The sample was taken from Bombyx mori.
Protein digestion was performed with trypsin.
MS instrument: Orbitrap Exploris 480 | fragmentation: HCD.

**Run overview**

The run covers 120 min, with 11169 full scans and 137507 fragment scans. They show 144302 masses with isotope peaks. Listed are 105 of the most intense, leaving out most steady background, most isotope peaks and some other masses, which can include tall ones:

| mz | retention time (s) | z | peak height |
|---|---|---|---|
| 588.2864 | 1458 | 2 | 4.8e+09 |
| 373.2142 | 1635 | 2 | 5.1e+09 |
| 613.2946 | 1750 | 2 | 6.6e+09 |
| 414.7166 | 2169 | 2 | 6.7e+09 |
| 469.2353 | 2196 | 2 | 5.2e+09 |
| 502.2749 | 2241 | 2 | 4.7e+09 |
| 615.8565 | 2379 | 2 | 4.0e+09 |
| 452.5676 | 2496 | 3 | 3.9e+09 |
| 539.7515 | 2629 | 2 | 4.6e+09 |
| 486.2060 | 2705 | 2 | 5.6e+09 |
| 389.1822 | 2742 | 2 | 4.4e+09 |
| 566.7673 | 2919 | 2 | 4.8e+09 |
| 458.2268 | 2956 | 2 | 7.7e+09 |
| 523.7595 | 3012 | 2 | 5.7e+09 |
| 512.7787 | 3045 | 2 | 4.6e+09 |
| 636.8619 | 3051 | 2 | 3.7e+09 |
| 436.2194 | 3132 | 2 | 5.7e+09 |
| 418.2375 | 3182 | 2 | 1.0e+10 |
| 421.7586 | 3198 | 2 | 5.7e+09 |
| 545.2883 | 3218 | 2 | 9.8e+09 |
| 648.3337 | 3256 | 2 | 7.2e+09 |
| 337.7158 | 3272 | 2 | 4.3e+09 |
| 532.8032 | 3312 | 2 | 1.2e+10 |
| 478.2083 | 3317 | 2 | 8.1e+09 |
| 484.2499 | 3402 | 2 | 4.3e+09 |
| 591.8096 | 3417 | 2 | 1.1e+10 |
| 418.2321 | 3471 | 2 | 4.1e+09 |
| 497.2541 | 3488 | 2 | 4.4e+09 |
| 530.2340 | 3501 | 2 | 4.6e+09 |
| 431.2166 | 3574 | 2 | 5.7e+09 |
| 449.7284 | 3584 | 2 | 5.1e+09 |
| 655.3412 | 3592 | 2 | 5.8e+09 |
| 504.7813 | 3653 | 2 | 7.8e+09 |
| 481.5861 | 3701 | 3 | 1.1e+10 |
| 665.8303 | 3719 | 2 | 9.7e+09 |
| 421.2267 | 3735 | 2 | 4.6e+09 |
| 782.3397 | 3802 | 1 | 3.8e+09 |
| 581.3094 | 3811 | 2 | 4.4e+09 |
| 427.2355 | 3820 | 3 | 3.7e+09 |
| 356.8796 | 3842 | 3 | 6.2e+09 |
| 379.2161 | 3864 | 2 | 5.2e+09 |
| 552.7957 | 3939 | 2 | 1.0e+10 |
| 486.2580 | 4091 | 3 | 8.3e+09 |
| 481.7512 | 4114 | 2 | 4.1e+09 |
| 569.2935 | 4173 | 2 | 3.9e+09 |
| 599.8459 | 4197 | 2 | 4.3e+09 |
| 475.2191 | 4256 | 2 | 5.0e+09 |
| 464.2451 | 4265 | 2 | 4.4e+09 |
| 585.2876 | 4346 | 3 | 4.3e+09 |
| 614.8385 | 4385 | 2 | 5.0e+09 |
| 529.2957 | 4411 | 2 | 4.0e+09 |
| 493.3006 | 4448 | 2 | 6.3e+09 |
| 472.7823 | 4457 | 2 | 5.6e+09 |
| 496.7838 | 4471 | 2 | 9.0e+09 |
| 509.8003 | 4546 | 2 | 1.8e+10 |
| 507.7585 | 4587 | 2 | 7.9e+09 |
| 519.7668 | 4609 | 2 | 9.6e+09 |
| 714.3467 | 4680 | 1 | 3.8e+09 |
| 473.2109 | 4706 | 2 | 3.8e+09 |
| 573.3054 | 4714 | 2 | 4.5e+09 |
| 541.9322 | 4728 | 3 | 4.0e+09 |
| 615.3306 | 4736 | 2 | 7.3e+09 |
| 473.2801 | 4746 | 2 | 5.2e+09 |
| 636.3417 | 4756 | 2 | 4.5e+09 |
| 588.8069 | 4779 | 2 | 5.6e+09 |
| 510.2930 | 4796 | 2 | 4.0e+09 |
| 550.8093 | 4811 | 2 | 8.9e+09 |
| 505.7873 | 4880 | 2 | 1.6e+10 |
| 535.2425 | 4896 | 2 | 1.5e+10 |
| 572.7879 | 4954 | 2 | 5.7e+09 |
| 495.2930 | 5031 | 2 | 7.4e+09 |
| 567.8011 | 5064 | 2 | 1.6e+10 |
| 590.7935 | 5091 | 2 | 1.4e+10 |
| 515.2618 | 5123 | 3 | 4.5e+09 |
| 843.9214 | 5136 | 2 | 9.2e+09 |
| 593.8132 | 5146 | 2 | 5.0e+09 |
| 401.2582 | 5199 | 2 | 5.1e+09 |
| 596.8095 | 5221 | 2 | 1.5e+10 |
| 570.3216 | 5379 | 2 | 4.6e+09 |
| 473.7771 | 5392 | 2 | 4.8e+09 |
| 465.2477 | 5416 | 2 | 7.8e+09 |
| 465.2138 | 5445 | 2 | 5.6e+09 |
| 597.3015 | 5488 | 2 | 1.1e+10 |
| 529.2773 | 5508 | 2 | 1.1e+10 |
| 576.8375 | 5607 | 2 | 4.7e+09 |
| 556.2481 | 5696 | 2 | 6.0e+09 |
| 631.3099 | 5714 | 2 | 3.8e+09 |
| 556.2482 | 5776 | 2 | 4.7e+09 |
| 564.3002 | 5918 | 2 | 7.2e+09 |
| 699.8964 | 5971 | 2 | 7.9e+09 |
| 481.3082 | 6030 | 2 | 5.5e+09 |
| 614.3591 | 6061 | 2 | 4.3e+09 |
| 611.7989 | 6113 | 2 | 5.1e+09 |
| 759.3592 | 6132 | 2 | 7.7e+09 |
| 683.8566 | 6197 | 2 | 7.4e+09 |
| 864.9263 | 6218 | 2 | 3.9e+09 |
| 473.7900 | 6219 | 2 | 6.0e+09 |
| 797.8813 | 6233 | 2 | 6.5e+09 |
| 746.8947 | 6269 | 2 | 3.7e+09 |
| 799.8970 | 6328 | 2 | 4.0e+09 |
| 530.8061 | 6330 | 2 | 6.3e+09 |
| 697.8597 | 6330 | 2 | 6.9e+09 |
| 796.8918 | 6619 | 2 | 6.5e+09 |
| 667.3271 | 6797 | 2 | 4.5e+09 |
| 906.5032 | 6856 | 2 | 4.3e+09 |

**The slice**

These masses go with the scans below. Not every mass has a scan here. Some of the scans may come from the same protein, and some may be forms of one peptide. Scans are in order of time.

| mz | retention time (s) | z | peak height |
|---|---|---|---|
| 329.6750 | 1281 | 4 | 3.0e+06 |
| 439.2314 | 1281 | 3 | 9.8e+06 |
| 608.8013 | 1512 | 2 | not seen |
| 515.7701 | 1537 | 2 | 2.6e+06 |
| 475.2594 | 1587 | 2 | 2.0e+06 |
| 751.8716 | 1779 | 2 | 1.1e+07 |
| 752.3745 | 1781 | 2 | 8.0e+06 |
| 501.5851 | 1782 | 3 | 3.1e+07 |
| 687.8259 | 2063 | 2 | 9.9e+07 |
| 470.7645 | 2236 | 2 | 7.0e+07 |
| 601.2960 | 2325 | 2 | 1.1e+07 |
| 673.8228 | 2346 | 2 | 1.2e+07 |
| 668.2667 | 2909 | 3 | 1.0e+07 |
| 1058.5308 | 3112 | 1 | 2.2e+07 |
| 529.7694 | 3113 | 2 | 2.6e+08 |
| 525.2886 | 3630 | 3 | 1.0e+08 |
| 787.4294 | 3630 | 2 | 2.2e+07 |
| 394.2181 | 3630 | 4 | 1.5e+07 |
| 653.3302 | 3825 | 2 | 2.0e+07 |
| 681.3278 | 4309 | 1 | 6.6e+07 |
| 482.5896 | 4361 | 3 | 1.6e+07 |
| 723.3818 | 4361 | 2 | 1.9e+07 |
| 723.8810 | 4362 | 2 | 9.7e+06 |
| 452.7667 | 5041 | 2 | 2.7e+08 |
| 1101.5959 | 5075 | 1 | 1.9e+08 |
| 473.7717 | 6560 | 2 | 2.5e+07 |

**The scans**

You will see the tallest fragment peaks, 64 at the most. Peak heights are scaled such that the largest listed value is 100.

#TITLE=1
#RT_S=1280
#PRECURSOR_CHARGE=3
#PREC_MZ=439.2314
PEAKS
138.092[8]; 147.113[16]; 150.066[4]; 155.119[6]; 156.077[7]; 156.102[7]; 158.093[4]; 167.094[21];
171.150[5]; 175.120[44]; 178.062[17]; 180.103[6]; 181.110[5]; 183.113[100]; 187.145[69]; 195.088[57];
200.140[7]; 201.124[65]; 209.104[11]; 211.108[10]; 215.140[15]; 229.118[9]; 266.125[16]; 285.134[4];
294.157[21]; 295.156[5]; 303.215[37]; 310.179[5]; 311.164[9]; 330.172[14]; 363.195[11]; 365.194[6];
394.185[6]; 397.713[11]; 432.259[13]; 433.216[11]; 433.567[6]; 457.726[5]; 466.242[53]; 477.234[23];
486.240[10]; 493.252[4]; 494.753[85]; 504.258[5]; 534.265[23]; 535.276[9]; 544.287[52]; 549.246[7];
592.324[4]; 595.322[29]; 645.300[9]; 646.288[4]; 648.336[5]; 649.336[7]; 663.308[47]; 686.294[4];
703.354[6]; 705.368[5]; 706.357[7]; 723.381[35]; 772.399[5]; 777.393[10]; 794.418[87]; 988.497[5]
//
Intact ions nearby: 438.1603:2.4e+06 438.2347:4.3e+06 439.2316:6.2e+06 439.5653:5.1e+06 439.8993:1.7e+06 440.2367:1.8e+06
First choice: EVVGHAQYEKR (almost certain, 99%)
Fragment matches:
175.120 → y1
303.215 → y2
432.259 → y3
595.322 → y4
723.381 → y5
794.418 → y6
397.713 → y6(2+)
466.242 → y7(2+)
988.497 → y8
494.753 → y8(2+)
330.172 → y8(3+)
544.287 → y9(2+)
363.195 → y9(3+)
229.118 → b2
158.093 → y1-NH3
705.368 → y5-H2O
706.357 → y5-NH3
777.393 → y6-NH3
457.726 → y7-NH3(2+)
486.240 → y8-NH3(2+)
211.108 → b2-H2O
310.179 → b3-H2O
504.258 → b5-H2O
703.354 → b7-H2O
201.124 → a2
167.094 → int(GH-CO)
181.110 → int(HA-CO)
195.088 → int(GH)
209.104 → int(HA)
266.125 → int(GHA)
294.157 → int(VGH)
365.194 → int(VGHA)
394.185 → int(GHAQ)

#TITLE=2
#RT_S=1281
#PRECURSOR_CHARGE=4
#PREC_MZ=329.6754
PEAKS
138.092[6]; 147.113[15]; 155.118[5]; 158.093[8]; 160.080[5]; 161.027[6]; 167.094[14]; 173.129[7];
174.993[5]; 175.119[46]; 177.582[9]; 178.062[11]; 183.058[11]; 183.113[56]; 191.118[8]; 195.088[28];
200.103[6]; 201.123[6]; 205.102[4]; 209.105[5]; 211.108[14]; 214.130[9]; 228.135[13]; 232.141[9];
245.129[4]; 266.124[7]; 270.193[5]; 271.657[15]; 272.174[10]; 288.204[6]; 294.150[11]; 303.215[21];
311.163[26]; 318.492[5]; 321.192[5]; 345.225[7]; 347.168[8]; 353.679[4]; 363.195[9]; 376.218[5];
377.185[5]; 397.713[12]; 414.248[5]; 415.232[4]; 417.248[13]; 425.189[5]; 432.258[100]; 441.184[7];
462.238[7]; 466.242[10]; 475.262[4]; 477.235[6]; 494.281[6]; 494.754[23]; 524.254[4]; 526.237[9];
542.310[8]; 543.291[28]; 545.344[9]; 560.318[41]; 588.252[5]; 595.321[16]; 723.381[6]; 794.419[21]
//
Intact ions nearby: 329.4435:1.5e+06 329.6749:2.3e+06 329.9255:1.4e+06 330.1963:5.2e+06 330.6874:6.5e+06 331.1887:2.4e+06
Same neutral mass as scan 1, in a different charge state and at about the same time. Shared peaks include that scan's y3, y4, y5, y6, y6(2+), y7(2+), y8(2+) and y9(3+).
First choice: EVVGHAQYEKR (almost certain, 99%)
Fragment matches:
175.119 → y1
303.215 → y2
432.258 → y3
595.321 → y4
723.381 → y5
794.419 → y6
397.713 → y6(2+)
466.242 → y7(2+)
311.163 → y7(3+)
494.754 → y8(2+)
363.195 → y9(3+)
158.093 → y1-NH3
414.248 → y3-H2O
415.232 → y3-NH3
353.679 → y5-NH3(2+)
211.108 → b2-H2O
201.123 → a2
167.094 → int(GH-CO)
195.088 → int(GH)
200.103 → int(AQ)
209.105 → int(HA)
266.124 → int(GHA)

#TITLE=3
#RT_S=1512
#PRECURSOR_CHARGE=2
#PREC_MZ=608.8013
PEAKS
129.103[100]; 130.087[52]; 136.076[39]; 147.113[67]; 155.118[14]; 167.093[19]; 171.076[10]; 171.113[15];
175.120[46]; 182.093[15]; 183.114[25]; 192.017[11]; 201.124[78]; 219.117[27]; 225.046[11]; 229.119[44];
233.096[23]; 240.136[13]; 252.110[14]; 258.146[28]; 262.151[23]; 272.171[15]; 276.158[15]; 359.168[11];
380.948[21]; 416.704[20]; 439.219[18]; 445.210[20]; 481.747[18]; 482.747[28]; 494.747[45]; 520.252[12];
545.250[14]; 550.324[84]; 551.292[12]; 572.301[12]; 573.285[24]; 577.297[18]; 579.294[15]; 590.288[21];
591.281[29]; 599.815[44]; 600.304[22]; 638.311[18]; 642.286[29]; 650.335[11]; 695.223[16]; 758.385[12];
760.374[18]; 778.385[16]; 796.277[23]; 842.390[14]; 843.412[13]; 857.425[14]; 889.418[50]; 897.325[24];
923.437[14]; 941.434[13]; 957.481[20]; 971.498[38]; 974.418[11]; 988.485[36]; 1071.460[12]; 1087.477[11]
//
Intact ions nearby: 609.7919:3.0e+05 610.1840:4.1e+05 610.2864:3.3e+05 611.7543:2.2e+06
Against scan 1, this peptide measures about 99.08 Da lighter. Recurring here: that scan's b2. Shifted by that mass, divided by the ion's charge: scan 1's y7(2+) to 416.704 (y6(2+) here), y8 to 889.418 (y7 here), y8(2+) to 445.210 (y7(2+) here), y9(2+) to 494.747 (y8(2+) here).
First choice: EVVGH[Carbamidomethyl]AQYEK (highly likely, 90%)
Fragment matches:
147.113 → y1
276.158 → y2
439.219 → y3
638.311 → y5
416.704 → y6(2+)
889.418 → y7
445.210 → y7(2+)
988.485 → y8
494.747 → y8(2+)
229.119 → b2
579.294 → b5
650.335 → b6
778.385 → b7
941.434 → b8
129.103 → y1-H2O
130.087 → y1-NH3
258.146 → y2-H2O
760.374 → b7-H2O
923.437 → b8-H2O
201.124 → a2
551.292 → a5
136.076 → Imm-Y

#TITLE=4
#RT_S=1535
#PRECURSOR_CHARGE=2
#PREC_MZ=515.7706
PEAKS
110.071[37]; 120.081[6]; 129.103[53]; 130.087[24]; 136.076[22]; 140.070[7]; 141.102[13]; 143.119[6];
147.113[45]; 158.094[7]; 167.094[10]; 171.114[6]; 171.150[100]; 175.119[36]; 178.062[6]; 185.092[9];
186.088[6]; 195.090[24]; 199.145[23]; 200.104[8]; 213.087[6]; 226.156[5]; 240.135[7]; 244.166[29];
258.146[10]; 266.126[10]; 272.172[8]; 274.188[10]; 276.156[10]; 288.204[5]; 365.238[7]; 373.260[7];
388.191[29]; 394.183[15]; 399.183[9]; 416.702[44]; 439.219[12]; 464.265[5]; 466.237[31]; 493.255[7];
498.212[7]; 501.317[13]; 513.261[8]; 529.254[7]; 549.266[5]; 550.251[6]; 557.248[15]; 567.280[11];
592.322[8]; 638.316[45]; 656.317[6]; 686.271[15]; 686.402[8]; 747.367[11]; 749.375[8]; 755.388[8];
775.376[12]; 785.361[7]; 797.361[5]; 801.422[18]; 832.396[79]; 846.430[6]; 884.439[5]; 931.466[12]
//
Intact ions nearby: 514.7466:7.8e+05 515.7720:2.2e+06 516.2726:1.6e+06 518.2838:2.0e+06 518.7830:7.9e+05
Compared with scan 3, the neutral mass is about 186.06 Da lighter. Shared peaks include that scan's y1, y2, y3 and y5. Shifted by that mass: that scan's b6 to 464.265 (b5 here), b7 to 592.322 (b6 here), b8 to 755.388 (b7 here).
First choice: VVGHAQYEK (almost certain, 99%)
Fragment matches:
147.113 → y1
276.156 → y2
439.219 → y3
567.280 → y4
638.316 → y5
775.376 → y6
388.191 → y6(2+)
832.396 → y7
416.702 → y7(2+)
931.466 → y8
466.237 → y8(2+)
199.145 → b2
464.265 → b5
592.322 → b6
755.388 → b7
129.103 → y1-H2O
130.087 → y1-NH3
258.146 → y2-H2O
549.266 → y4-H2O
550.251 → y4-NH3
171.150 → a2
167.094 → int(GH-CO)
195.090 → int(GH)
200.104 → int(AQ)
266.126 → int(GHA)
394.183 → int(GHAQ)
110.071 → Imm-H
136.076 → Imm-Y

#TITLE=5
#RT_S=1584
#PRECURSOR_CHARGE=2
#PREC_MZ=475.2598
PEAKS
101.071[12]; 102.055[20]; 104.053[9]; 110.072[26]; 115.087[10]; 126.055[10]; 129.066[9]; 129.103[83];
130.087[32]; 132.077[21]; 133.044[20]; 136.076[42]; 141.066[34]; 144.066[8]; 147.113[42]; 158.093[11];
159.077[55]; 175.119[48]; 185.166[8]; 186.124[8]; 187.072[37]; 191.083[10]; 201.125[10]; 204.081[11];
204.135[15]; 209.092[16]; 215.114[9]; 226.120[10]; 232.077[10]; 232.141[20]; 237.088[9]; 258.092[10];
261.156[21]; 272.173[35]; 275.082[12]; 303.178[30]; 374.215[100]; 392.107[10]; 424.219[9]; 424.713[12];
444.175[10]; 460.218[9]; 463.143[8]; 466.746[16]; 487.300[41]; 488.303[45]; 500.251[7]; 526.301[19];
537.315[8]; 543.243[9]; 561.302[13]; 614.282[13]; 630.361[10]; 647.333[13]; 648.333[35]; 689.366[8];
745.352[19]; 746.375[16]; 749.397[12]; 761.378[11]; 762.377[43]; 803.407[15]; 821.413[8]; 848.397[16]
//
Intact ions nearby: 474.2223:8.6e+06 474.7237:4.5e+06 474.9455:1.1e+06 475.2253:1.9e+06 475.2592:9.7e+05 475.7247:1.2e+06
First choice: KGFDLQNK (more likely than not, 65%)
Fragment matches:
147.113 → y1
261.156 → y2
821.413 → y7
186.124 → b2
561.302 → b5
689.366 → b6
803.407 → b7
129.103 → y1-H2O
130.087 → y1-NH3
466.746 → precursor-NH3(2+)
101.071 → Imm-Q

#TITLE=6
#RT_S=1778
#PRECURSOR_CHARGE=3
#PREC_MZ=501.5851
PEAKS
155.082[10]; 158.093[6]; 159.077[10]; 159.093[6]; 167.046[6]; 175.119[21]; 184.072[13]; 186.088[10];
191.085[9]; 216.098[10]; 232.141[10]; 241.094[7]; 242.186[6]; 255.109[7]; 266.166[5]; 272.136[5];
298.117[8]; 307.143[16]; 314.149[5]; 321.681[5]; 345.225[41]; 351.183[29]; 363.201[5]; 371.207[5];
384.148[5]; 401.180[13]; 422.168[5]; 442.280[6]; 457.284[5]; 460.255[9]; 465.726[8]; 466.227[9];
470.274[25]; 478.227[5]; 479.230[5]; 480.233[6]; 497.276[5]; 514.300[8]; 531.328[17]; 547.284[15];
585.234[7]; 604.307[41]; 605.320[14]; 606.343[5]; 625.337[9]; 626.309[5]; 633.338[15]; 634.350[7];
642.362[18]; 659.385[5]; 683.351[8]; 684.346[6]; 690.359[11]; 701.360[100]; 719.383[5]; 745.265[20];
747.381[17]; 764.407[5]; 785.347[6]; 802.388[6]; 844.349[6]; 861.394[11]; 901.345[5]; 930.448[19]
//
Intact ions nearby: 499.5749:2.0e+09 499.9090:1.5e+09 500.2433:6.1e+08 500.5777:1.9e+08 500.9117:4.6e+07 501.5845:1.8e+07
First choice: KISQGQC[Carbamidomethyl]PGSDGIR (almost certain, 99%)
Fragment matches:
175.119 → y1
345.225 → y3
460.255 → y4
547.284 → y5
604.307 → y6
701.360 → y7
351.183 → y7(2+)
861.394 → y8
242.186 → b2
457.284 → b4
514.300 → b5
642.362 → b6
321.681 → b6(2+)
802.388 → b7
158.093 → y1-NH3
683.351 → y7-H2O
497.276 → b5-NH3
625.337 → b6-NH3
155.082 → int(PG)
186.088 → int(QG)
216.098 → int(SQ)
314.149 → int(QGQ)
401.180 → int(SQGQ)

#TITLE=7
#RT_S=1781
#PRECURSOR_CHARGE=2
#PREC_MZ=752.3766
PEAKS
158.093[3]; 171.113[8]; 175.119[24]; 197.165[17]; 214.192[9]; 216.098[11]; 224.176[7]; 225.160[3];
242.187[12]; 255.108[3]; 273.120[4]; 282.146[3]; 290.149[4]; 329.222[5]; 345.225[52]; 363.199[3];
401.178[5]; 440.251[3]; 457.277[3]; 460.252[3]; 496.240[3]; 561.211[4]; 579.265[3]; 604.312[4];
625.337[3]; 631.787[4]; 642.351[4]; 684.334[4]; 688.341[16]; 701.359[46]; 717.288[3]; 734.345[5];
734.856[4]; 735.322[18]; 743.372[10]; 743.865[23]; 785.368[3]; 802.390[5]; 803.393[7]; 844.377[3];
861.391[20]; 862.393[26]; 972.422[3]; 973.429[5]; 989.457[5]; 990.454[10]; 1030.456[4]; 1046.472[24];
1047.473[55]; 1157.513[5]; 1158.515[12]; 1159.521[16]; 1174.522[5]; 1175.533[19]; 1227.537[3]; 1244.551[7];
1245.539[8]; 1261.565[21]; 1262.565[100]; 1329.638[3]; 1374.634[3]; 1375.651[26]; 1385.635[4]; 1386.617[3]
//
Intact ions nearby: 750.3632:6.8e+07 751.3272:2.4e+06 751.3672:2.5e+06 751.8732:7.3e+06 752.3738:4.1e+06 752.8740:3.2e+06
First choice: KISQGQC[Carbamidomethyl]PGSDGIR picked at isotope +1 (almost certain, 99%)
Fragment matches:
175.119 → y1
345.225 → y3
460.252 → y4
604.312 → y6
701.359 → y7
861.391 → y8
989.457 → y9
1046.472 → y10
1174.522 → y11
1261.565 → y12
1374.634 → y13
242.187 → b2
329.222 → b3
457.277 → b4
642.351 → b6
802.390 → b7
1158.515 → b11
158.093 → y1-NH3
684.334 → y7-NH3
972.422 → y9-NH3
1157.513 → y11-NH3
1244.551 → y12-NH3
224.176 → b2-H2O
225.160 → b2-NH3
440.251 → b4-NH3
625.337 → b6-NH3
785.368 → b7-NH3
214.192 → a2
171.113 → int(GI)
216.098 → int(SQ)
255.108 → int(SQG-H2O)
273.120 → int(SQG)
401.178 → int(SQGQ)
803.393 → b7 iso1
862.393 → y8 iso1
973.429 → y9-NH3 iso1
990.454 → y9 iso1
1047.473 → y10 iso1
1159.521 → b11 iso1
1175.533 → y11 iso1
1262.565 → y12 iso1

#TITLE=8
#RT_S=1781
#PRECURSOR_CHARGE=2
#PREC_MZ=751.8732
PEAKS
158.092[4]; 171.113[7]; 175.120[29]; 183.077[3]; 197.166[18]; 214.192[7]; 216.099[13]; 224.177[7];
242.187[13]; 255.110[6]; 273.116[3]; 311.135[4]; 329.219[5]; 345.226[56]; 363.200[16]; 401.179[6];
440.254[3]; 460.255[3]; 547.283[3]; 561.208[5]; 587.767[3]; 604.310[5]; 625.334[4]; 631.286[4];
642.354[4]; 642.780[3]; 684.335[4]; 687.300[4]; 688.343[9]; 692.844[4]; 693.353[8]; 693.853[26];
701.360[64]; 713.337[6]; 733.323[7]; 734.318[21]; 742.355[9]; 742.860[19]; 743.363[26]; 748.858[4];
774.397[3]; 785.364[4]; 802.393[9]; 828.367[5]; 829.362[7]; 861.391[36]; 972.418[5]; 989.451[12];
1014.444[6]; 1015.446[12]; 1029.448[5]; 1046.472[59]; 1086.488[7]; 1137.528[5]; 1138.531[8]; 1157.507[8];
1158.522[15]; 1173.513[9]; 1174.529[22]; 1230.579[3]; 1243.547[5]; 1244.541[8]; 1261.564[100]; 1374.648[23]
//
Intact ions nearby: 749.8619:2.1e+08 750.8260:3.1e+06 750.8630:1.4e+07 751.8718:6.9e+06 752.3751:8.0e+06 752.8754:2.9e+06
The same neutral mass as scan 6, at another charge and at about the same time. Recurring here: scan 6's b7, y1, y3, y4, y5, y6, y7 and y8.
First choice: KISQGQC[Carbamidomethyl]PGSDGIR (almost certain, 99%)
Fragment matches:
175.120 → y1
345.226 → y3
460.255 → y4
547.283 → y5
604.310 → y6
701.360 → y7
861.391 → y8
989.451 → y9
1046.472 → y10
1174.529 → y11
587.767 → y11(2+)
1261.564 → y12
631.286 → y12(2+)
1374.648 → y13
242.187 → b2
329.219 → b3
642.354 → b6
802.393 → b7
1158.522 → b11
158.092 → y1-NH3
684.335 → y7-NH3
972.418 → y9-NH3
1029.448 → y10-NH3
1157.507 → y11-NH3
1243.547 → y12-H2O
1244.541 → y12-NH3
224.177 → b2-H2O
440.254 → b4-NH3
625.334 → b6-NH3
785.364 → b7-NH3
214.192 → a2
774.397 → a7
743.363 → precursor-NH3(2+)
171.113 → int(GI)
216.099 → int(SQ)
401.179 → int(SQGQ)

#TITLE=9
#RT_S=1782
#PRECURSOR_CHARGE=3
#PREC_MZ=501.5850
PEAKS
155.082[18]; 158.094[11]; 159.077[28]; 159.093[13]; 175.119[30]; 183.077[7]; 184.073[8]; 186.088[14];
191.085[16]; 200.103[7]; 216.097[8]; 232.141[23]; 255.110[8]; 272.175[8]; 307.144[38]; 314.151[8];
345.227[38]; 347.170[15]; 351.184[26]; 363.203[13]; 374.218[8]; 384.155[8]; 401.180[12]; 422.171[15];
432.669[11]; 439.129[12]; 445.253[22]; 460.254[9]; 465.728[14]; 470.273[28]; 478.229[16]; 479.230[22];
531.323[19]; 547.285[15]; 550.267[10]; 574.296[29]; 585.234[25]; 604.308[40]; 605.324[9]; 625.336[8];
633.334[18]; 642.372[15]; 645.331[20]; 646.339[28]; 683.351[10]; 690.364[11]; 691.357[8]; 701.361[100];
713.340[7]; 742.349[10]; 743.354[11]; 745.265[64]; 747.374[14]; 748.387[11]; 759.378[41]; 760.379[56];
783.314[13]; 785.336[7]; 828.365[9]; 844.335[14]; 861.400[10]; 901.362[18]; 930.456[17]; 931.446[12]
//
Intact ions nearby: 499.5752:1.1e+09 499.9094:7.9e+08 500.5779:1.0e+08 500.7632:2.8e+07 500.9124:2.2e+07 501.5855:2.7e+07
The same precursor as scan 6 and at about the same time. Shared peaks include that scan's y1, y3, y4, y5, y6, y7, y7(2+) and y8.
First choice: KISQGQC[Carbamidomethyl]PGSDGIR (almost certain, 99%)
Fragment matches:
175.119 → y1
345.227 → y3
460.254 → y4
547.285 → y5
604.308 → y6
701.361 → y7
351.184 → y7(2+)
861.400 → y8
158.094 → y1-NH3
683.351 → y7-H2O
625.336 → b6-NH3
401.180 → int(SQGQ)
Likely also present: TGVC[Carbamidomethyl]YDC[Carbamidomethyl]K, charge 2, m/z 501.71; its peaks: b2 159.077, y2 307.144, y3 422.171, y4 585.234, y5 745.265, y6 844.335, y7 901.362

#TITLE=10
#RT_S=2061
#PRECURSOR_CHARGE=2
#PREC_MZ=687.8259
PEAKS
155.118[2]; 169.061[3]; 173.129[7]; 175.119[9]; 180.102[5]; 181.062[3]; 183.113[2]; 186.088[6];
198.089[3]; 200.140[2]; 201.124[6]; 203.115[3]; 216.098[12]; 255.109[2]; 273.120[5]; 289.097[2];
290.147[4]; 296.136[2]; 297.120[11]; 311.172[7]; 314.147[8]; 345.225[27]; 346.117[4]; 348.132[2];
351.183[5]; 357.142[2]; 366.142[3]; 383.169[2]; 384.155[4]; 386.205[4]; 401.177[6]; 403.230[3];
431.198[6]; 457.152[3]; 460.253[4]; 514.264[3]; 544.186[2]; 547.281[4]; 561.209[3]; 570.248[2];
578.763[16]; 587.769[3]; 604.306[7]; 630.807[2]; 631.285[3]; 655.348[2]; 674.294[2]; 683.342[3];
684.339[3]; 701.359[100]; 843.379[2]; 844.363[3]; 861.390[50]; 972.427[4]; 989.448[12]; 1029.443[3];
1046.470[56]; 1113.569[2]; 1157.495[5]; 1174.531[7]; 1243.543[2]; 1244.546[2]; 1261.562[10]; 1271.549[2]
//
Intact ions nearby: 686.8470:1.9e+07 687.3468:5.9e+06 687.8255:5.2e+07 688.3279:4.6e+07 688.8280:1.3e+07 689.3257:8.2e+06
Against scan 8, this peptide measures about 128.09 Da lighter. Shared peaks include scan 8's y7, y8, y9, y10, y11, y11(2+), y12 and y12(2+). Shifted by that mass: that scan's b3 to 201.124 (b2 here), b6 to 514.264 (b5 here), b7 to 674.294 (b6 here).
First choice: ISQGQC[Carbamidomethyl]PGSDGIR (almost certain, 99%)
Fragment matches:
175.119 → y1
345.225 → y3
460.253 → y4
547.281 → y5
604.306 → y6
701.359 → y7
351.183 → y7(2+)
861.390 → y8
431.198 → y8(2+)
989.448 → y9
1046.470 → y10
1174.531 → y11
587.769 → y11(2+)
1261.562 → y12
631.285 → y12(2+)
201.124 → b2
386.205 → b4
514.264 → b5
674.294 → b6
683.342 → y7-H2O
684.339 → y7-NH3
843.379 → y8-H2O
844.363 → y8-NH3
972.427 → y9-NH3
1029.443 → y10-NH3
1157.495 → y11-NH3
578.763 → y11-H2O(2+)
1243.543 → y12-H2O
1244.546 → y12-NH3
183.113 → b2-H2O
311.172 → b3-H2O
173.129 → a2
186.088 → int(QG)
198.089 → int(SQ-H2O)
216.098 → int(SQ)
255.109 → int(SQG-H2O)
273.120 → int(SQG)
289.097 → int(QC[Carbamidomethyl])
314.147 → int(QGQ)
346.117 → int(GQC[Carbamidomethyl])
357.142 → int(PGSD)
401.177 → int(SQGQ)

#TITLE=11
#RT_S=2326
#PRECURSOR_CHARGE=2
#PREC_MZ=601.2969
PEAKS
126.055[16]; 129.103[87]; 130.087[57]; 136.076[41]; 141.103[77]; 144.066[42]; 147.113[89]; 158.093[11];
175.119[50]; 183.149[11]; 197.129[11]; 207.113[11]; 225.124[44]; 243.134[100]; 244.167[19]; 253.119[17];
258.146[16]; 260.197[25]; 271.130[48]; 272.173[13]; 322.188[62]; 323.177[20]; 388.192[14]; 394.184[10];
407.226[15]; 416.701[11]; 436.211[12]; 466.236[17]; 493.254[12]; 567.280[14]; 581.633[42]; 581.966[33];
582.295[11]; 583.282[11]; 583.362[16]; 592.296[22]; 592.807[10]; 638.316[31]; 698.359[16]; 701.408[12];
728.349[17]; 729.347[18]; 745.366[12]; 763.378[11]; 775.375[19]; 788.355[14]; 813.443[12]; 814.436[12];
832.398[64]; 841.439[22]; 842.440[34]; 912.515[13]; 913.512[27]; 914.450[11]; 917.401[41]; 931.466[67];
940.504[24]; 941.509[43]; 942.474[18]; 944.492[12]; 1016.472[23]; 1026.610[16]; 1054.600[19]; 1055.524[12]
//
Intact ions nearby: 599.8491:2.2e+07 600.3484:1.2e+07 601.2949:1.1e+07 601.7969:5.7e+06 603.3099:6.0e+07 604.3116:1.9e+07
Relative to scan 3, the neutral mass is about 15.01 Da lighter. The peaks in common include that scan's y1 and y5. Moved by the same mass: that scan's b7 to 763.378.
First choice: [Acetyl]-EVVGHAQYEK (about even, 50%)
Fragment matches:
147.113 → y1
567.280 → y4
638.316 → y5
775.375 → y6
388.192 → y6(2+)
832.398 → y7
416.701 → y7(2+)
931.466 → y8
466.236 → y8(2+)
271.130 → b2
763.378 → b7
129.103 → y1-H2O
130.087 → y1-NH3
258.146 → y2-H2O
253.119 → b2-H2O
745.366 → b7-H2O
144.066 → a1
243.134 → a2
592.296 → precursor-H2O(2+)
394.184 → int(GHAQ)
136.076 → Imm-Y

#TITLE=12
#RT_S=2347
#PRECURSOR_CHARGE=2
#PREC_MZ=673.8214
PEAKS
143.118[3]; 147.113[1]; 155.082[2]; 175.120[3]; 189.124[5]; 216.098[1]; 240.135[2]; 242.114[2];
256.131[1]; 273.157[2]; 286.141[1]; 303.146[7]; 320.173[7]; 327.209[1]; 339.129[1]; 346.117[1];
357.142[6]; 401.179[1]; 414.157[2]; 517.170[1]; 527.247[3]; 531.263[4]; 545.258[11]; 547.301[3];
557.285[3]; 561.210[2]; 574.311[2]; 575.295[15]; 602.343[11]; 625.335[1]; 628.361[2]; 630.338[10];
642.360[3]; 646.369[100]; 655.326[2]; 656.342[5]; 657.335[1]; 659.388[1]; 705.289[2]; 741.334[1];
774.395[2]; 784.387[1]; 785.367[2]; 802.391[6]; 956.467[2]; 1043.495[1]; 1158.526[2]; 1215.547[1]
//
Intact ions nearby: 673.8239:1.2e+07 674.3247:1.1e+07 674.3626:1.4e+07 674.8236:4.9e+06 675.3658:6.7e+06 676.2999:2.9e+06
Against scan 8, this peptide measures about 156.10 Da lighter. Shared peaks include scan 8's b6, b7 and b11. Moved by the same mass: scan 8's y3 to 189.124 (y2 here), y7 to 545.258 (y6 here), y8 to 705.289 (y7 here).
First choice: KISQGQC[Carbamidomethyl]PGSDGI (almost certain, 99%)
Fragment matches:
189.124 → y2
545.258 → y6
705.289 → y7
642.360 → b6
802.391 → b7
956.467 → b9
1043.495 → b10
1158.526 → b11
1215.547 → b12
286.141 → y3-H2O
527.247 → y6-H2O
625.335 → b6-NH3
784.387 → b7-H2O
785.367 → b7-NH3
774.395 → a7

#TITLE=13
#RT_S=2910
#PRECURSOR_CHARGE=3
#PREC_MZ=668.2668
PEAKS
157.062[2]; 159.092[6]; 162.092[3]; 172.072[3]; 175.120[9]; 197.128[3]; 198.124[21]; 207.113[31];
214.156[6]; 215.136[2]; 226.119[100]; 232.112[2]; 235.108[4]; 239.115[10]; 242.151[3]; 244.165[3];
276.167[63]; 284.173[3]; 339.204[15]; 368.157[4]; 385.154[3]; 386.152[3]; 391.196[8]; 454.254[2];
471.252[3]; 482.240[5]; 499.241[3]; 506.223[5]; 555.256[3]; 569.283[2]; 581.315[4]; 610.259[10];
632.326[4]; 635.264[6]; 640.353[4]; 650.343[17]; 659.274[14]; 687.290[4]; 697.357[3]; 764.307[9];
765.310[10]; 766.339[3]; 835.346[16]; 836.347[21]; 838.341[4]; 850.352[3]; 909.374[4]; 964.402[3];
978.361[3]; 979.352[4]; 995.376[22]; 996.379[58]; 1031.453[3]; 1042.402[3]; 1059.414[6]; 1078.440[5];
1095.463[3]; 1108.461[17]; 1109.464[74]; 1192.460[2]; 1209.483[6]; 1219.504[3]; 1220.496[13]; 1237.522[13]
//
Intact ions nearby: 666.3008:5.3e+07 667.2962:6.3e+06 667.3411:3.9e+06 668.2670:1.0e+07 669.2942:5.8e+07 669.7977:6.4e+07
First choice: SFGNEC[Carbamidomethyl]VMNNYNC[Carbamidomethyl]EHK (highly likely, 90%)
Fragment matches:
284.173 → y2
207.113 → y3(2+)
687.290 → y5
850.352 → y6
964.402 → y7
1078.440 → y8
1209.483 → y9
235.108 → b2
1192.460 → y9-NH3

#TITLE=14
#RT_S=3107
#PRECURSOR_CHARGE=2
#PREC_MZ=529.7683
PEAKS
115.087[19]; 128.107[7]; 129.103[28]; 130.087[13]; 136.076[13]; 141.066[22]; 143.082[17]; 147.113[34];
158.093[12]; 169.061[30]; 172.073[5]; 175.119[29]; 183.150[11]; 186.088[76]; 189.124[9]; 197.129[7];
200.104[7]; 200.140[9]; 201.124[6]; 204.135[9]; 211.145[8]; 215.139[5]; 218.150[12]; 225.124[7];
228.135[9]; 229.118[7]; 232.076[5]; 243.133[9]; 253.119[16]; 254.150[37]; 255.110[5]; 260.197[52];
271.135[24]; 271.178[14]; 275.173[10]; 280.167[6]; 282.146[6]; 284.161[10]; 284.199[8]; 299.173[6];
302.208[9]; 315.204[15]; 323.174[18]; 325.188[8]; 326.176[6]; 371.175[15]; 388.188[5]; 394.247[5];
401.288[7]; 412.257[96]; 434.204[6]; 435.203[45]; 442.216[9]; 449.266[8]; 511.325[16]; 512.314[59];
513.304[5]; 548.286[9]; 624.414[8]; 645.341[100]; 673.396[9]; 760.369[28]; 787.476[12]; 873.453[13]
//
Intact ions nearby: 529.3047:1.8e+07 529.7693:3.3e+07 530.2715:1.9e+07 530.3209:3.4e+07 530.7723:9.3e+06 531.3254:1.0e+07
First choice: ANLDPIC[Carbamidomethyl]AGK (almost certain, 99%)
Fragment matches:
147.113 → y1
204.135 → y2
275.173 → y3
435.203 → y4
548.286 → y5
645.341 → y6
323.174 → y6(2+)
760.369 → y7
873.453 → y8
186.088 → b2
299.173 → b3
129.103 → y1-H2O
130.087 → y1-NH3
169.061 → b2-NH3
282.146 → b3-NH3
158.093 → a2
271.178 → a3
371.175 → int(PIC[Carbamidomethyl])
442.216 → int(PIC[Carbamidomethyl]A)
Likely also present: AAQYIVPPAK, charge 2, m/z 529.31; its peaks: b2 143.082, y2 218.150, y3 315.204, y4 412.257, b4 434.204, y5 511.325, y6 624.414, y7 787.476

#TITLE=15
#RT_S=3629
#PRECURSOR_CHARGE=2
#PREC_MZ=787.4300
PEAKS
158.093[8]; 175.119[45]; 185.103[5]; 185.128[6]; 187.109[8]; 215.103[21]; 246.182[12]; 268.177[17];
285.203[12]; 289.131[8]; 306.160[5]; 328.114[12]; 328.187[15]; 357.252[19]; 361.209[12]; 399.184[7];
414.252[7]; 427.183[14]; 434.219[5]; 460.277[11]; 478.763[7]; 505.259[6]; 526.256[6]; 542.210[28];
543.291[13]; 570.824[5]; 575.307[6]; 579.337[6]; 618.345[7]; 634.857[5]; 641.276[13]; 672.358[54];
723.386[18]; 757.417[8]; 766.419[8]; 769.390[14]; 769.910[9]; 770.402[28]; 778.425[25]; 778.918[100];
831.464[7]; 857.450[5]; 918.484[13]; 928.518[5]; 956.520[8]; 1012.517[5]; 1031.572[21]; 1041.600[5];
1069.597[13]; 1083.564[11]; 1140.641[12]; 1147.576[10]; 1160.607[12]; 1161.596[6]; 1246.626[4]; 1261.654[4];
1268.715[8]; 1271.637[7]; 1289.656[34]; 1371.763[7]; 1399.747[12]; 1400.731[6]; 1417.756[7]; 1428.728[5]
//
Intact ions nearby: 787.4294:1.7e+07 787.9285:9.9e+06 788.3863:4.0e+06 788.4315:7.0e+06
First choice: KREELSNVLAQMR (almost certain, 99%)
Fragment matches:
175.119 → y1
306.160 → y2
434.219 → y3
505.259 → y4
618.345 → y5
831.464 → y7
918.484 → y8
1031.572 → y9
1160.607 → y10
1289.656 → y11
723.386 → y12(2+)
285.203 → b2
414.252 → b3
543.291 → b4
857.450 → b7
956.520 → b8
478.763 → b8(2+)
1069.597 → b9
1140.641 → b10
570.824 → b10(2+)
1268.715 → b11
634.857 → b11(2+)
1399.747 → b12
158.093 → y1-NH3
289.131 → y2-NH3
1271.637 → y11-H2O
1428.728 → y12-NH3
268.177 → b2-NH3
526.256 → b4-NH3
928.518 → a8
778.425 → precursor-H2O(2+)
778.918 → precursor-NH3(2+)
185.128 → int(LA)

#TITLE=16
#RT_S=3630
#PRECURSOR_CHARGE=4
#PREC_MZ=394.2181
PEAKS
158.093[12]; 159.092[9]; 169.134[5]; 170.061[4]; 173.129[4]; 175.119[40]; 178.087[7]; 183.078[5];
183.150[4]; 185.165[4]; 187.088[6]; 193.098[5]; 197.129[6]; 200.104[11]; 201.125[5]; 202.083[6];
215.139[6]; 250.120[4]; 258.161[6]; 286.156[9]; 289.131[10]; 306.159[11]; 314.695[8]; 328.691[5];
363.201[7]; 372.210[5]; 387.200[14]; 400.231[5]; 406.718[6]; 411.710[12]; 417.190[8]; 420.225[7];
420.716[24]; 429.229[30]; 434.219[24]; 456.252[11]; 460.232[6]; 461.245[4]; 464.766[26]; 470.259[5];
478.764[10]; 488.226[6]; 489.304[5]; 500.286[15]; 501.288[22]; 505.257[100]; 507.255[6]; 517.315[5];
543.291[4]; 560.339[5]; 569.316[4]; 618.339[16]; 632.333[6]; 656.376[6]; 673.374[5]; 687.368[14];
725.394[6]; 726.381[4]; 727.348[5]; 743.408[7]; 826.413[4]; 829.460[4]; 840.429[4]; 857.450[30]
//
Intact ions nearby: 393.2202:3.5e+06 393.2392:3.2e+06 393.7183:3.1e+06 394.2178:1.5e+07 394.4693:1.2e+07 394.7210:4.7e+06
Same neutral mass as scan 15, in a different charge state and at about the same time. The peaks in common include that scan's b4, b7, b8(2+), y1, y2, y3, y4 and y5.
First choice: KREELSNVLAQMR (almost certain, 99%)
Fragment matches:
175.119 → y1
306.159 → y2
434.219 → y3
505.257 → y4
618.339 → y5
543.291 → b4
656.376 → b5
328.691 → b5(2+)
743.408 → b6
372.210 → b6(2+)
857.450 → b7
429.229 → b7(2+)
478.764 → b8(2+)
158.093 → y1-NH3
289.131 → y2-NH3
417.190 → y3-NH3
488.226 → y4-NH3
725.394 → b6-H2O
726.381 → b6-NH3
363.201 → b6-H2O(2+)
840.429 → b7-NH3
420.225 → b7-H2O(2+)
420.716 → b7-NH3(2+)
829.460 → a7
173.129 → int(LS-CO)
200.104 → int(AQ)
201.125 → int(LS)
202.083 → int(SN)

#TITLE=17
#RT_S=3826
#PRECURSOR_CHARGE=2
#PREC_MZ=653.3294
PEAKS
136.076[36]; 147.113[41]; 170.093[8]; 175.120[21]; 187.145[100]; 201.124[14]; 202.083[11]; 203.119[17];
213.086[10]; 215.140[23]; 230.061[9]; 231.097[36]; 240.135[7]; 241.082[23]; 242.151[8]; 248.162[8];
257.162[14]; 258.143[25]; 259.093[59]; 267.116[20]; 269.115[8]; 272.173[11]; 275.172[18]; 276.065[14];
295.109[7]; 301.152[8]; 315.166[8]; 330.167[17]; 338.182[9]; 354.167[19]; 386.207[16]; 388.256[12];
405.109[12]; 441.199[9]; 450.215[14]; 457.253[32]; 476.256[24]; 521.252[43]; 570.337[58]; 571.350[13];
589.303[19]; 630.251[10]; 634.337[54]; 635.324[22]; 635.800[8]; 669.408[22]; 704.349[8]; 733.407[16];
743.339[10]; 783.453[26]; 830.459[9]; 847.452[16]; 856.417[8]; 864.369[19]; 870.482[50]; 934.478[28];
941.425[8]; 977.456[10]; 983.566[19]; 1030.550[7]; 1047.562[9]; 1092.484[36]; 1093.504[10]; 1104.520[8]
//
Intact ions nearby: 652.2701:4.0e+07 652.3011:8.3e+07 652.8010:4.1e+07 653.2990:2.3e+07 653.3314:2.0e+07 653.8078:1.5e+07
First choice: EELSNVLAQM[Oxidation]R (almost certain, 99%)
Fragment matches:
175.120 → y1
450.215 → y3
521.252 → y4
634.337 → y5
733.407 → y6
847.452 → y7
934.478 → y8
1047.562 → y9
259.093 → b2
457.253 → y4-CH4SO
570.337 → y5-CH4SO
669.408 → y6-CH4SO
783.453 → y7-CH4SO
870.482 → y8-CH4SO
983.566 → y9-CH4SO
1030.550 → y9-NH3
241.082 → b2-H2O
354.167 → b3-H2O
441.199 → b4-H2O
231.097 → a2
301.152 → int(SNV)
315.166 → int(LSN)
330.167 → int(ELS)

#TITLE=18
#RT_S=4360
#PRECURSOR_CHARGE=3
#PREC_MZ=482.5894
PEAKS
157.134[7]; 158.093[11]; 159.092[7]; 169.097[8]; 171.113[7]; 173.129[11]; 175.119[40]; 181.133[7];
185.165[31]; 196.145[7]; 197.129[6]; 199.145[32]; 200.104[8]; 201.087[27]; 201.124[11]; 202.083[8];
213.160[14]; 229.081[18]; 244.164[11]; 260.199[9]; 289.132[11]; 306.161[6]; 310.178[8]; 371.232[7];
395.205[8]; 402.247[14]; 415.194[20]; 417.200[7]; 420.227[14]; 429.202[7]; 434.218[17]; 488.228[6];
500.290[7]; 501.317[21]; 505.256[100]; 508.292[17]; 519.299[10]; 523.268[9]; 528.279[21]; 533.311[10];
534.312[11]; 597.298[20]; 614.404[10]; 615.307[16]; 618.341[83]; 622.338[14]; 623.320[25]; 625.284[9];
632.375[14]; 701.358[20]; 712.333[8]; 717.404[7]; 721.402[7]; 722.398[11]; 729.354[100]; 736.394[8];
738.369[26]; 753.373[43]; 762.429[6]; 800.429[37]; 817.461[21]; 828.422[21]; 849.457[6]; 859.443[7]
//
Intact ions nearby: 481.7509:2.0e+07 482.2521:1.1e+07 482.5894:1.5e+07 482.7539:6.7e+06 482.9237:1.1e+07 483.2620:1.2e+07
Against scan 16, the neutral mass is about 128.10 Da lighter. The peaks in common include that scan's y1, y2, y3, y4 and y5. Shifted by that mass: that scan's b4 to 415.194 (b3 here), b5 to 528.279 (b4 here), b6 to 615.307 (b5 here), b7 to 729.354 (b6 here).
First choice: REELSNVLAQMR (almost certain, 99%)
Fragment matches:
175.119 → y1
306.161 → y2
434.218 → y3
505.256 → y4
618.341 → y5
717.404 → y6
415.194 → b3
528.279 → b4
615.307 → b5
729.354 → b6
828.422 → b7
158.093 → y1-NH3
289.132 → y2-NH3
488.228 → y4-NH3
597.298 → b5-H2O
712.333 → b6-NH3
701.358 → a6
800.429 → a7
173.129 → int(LS-CO)
185.165 → int(VL-CO)
200.104 → int(AQ)
201.124 → int(LS)
202.083 → int(SN)
213.160 → int(VL)

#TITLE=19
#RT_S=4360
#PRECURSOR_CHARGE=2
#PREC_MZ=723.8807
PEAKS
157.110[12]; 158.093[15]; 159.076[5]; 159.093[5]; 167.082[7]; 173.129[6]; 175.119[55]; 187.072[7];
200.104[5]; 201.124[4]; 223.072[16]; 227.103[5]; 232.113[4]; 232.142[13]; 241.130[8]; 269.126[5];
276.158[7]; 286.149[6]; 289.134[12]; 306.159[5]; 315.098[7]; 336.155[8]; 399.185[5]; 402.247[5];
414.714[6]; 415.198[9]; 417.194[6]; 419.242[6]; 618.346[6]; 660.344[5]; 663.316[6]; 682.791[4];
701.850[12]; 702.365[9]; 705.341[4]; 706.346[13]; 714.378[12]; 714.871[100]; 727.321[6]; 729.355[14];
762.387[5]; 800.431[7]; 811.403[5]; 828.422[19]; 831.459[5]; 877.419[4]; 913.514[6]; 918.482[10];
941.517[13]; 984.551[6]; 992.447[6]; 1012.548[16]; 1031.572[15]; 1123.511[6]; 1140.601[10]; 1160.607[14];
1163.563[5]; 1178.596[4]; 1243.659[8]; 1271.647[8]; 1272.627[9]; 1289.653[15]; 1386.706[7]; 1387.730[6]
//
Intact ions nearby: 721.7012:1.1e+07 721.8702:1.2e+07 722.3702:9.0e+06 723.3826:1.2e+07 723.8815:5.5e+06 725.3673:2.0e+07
First choice: REELSNVLAQMR picked at isotope +1 (almost certain, 99%)
Fragment matches:
175.119 → y1
306.159 → y2
618.346 → y5
831.459 → y7
918.482 → y8
1031.572 → y9
1160.607 → y10
1289.653 → y11
286.149 → b2
415.198 → b3
729.355 → b6
828.422 → b7
414.714 → b7(2+)
941.517 → b8
1012.548 → b9
1140.601 → b10
1271.647 → b11
157.110 → y1-H2O
158.093 → y1-NH3
289.134 → y2-NH3
417.194 → y3-NH3
1272.627 → y11-NH3
269.126 → b2-NH3
811.403 → b7-NH3
800.431 → a7
913.514 → a8
984.551 → a9
714.378 → precursor-H2O(2+)
714.871 → precursor-NH3(2+)
173.129 → int(LS-CO)
200.104 → int(AQ)
201.124 → int(LS)

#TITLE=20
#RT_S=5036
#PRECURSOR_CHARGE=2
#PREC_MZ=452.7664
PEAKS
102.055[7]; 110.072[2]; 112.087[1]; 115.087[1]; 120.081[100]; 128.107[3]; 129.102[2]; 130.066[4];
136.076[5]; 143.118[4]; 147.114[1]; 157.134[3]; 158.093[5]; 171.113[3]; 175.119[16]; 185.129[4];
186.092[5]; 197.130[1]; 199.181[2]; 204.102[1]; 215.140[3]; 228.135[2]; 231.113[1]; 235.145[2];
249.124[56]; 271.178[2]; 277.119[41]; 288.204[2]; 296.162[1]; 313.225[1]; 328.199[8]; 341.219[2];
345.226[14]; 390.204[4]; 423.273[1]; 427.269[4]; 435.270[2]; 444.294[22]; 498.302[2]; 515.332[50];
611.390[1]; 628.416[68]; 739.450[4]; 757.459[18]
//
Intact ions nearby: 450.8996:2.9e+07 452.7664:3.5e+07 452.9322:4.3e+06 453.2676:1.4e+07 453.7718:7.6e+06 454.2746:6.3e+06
First choice: FEIAVGLR (almost certain, 99%)
Fragment matches:
175.119 → y1
288.204 → y2
345.226 → y3
444.294 → y4
515.332 → y5
628.416 → y6
757.459 → y7
277.119 → b2
390.204 → b3
158.093 → y1-NH3
271.178 → y2-NH3
328.199 → y3-NH3
427.269 → y4-NH3
498.302 → y5-NH3
611.390 → y6-NH3
739.450 → y7-H2O
249.124 → a2
143.118 → int(AV-CO)
157.134 → int(IA-CO)
171.113 → int(AV)
185.129 → int(IA)
228.135 → int(AVG)
341.219 → int(IAVG)
102.055 → Imm-E
112.087 → Imm-R-NH3
120.081 → Imm-F

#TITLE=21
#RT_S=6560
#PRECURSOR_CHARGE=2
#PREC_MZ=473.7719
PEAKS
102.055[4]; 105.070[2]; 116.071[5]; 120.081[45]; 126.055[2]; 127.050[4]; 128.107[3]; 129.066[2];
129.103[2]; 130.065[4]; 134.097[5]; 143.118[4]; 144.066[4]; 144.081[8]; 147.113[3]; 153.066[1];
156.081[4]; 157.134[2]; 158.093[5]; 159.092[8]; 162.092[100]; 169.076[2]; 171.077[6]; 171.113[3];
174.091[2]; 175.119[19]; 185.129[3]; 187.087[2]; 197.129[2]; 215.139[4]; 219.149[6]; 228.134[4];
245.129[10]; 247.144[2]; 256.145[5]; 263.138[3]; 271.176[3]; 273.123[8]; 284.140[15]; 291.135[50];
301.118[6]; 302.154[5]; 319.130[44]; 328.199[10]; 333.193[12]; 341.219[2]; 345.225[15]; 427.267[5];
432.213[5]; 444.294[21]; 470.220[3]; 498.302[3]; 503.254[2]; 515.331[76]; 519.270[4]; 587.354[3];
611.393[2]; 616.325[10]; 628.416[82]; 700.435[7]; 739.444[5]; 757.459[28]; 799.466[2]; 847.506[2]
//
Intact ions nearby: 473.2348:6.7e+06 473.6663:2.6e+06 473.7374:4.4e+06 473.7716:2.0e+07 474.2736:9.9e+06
Against scan 20, the neutral mass is about 42.01 Da heavier. Recurring here: scan 20's y1, y3, y4, y5, y6 and y7. Moved by the same mass: scan 20's b2 to 319.130, b3 to 432.213.
First choice: [Acetyl]-FEIAVGLR (highly likely, 85%)
Fragment matches:
175.119 → y1
345.225 → y3
444.294 → y4
515.331 → y5
628.416 → y6
757.459 → y7
319.130 → b2
432.213 → b3
503.254 → b4
158.093 → y1-NH3
271.176 → y2-NH3
328.199 → y3-NH3
427.267 → y4-NH3
498.302 → y5-NH3
611.393 → y6-NH3
739.444 → y7-H2O
301.118 → b2-H2O
162.092 → a1
291.135 → a2
143.118 → int(AV-CO)
157.134 → int(IA-CO)
171.113 → int(AV)
185.129 → int(IA)
228.134 → int(AVG)
341.219 → int(IAVG)
102.055 → Imm-E
120.081 → Imm-F

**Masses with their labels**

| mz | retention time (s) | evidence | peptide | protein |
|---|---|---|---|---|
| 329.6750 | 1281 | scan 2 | EVVGHAQYEKR | RpL36 |
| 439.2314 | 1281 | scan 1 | EVVGHAQYEKR | RpL36 |
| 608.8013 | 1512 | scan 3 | EVVGH[Carbamidomethyl]AQYEK | RpL36 |
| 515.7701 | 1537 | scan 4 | VVGHAQYEK | RpL36 |
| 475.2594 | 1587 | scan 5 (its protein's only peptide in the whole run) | KGFDLQNK (uncertain) | Uncharacterized protein (A0A8R2AQ34), if the peptide is right (rests on one peptide) |
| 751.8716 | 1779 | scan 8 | KISQGQC[Carbamidomethyl]PGSDGIR | Kazal-type proteinase inhibitor (Q2F5Q6) |
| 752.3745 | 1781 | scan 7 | KISQGQC[Carbamidomethyl]PGSDGIR picked at isotope +1 | Kazal-type proteinase inhibitor (Q2F5Q6) |
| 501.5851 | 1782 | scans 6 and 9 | KISQGQC[Carbamidomethyl]PGSDGIR | Kazal-type proteinase inhibitor (Q2F5Q6) |
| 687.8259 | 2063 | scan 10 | ISQGQC[Carbamidomethyl]PGSDGIR | Kazal-type proteinase inhibitor (Q2F5Q6) |
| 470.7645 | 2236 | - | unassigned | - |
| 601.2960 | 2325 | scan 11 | [Acetyl]-EVVGHAQYEK (uncertain) | RpL36, if the peptide is right |
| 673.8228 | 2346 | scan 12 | KISQGQC[Carbamidomethyl]PGSDGI | Kazal-type proteinase inhibitor (Q2F5Q6) |
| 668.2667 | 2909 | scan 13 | SFGNEC[Carbamidomethyl]VMNNYNC[Carbamidomethyl]EHK | Kazal-type proteinase inhibitor (Q2F5Q6) |
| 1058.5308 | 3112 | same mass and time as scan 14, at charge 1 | ANLDPIC[Carbamidomethyl]AGK | Kazal-type proteinase inhibitor (Q2F5Q6) |
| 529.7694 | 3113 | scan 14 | ANLDPIC[Carbamidomethyl]AGK | Kazal-type proteinase inhibitor (Q2F5Q6) |
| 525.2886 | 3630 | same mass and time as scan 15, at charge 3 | KREELSNVLAQMR | RpL36 |
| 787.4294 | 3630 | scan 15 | KREELSNVLAQMR | RpL36 |
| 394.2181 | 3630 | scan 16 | KREELSNVLAQMR | RpL36 |
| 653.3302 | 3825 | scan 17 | EELSNVLAQM[Oxidation]R | RpL36 |
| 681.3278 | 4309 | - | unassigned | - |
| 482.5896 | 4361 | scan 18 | REELSNVLAQMR | RpL36 |
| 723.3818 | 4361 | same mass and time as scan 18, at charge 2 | REELSNVLAQMR | RpL36 |
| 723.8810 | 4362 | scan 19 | REELSNVLAQMR picked at isotope +1 | RpL36 |
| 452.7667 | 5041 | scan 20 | FEIAVGLR | RpL36 |
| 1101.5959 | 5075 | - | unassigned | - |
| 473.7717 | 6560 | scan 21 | [Acetyl]-FEIAVGLR | RpL36 |

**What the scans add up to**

- Scans 1, 2, 3, 4, 15, 16, 17, 18, 19, 20 and 21: 7 peptides of Large ribosomal subunit protein eL36 (RpL36, Q5UAQ2). These scans cover residues 5-12, 56-66 and 96-108 of its 119 residues. Scan 11 may belong here too.
- Scans 6, 7, 8, 9, 10, 12, 13 and 14: 5 peptides of Kazal-type proteinase inhibitor (692945, Q2F5Q6). These scans cover residues 45-54, 61-76 and 81-94 of its 96 residues.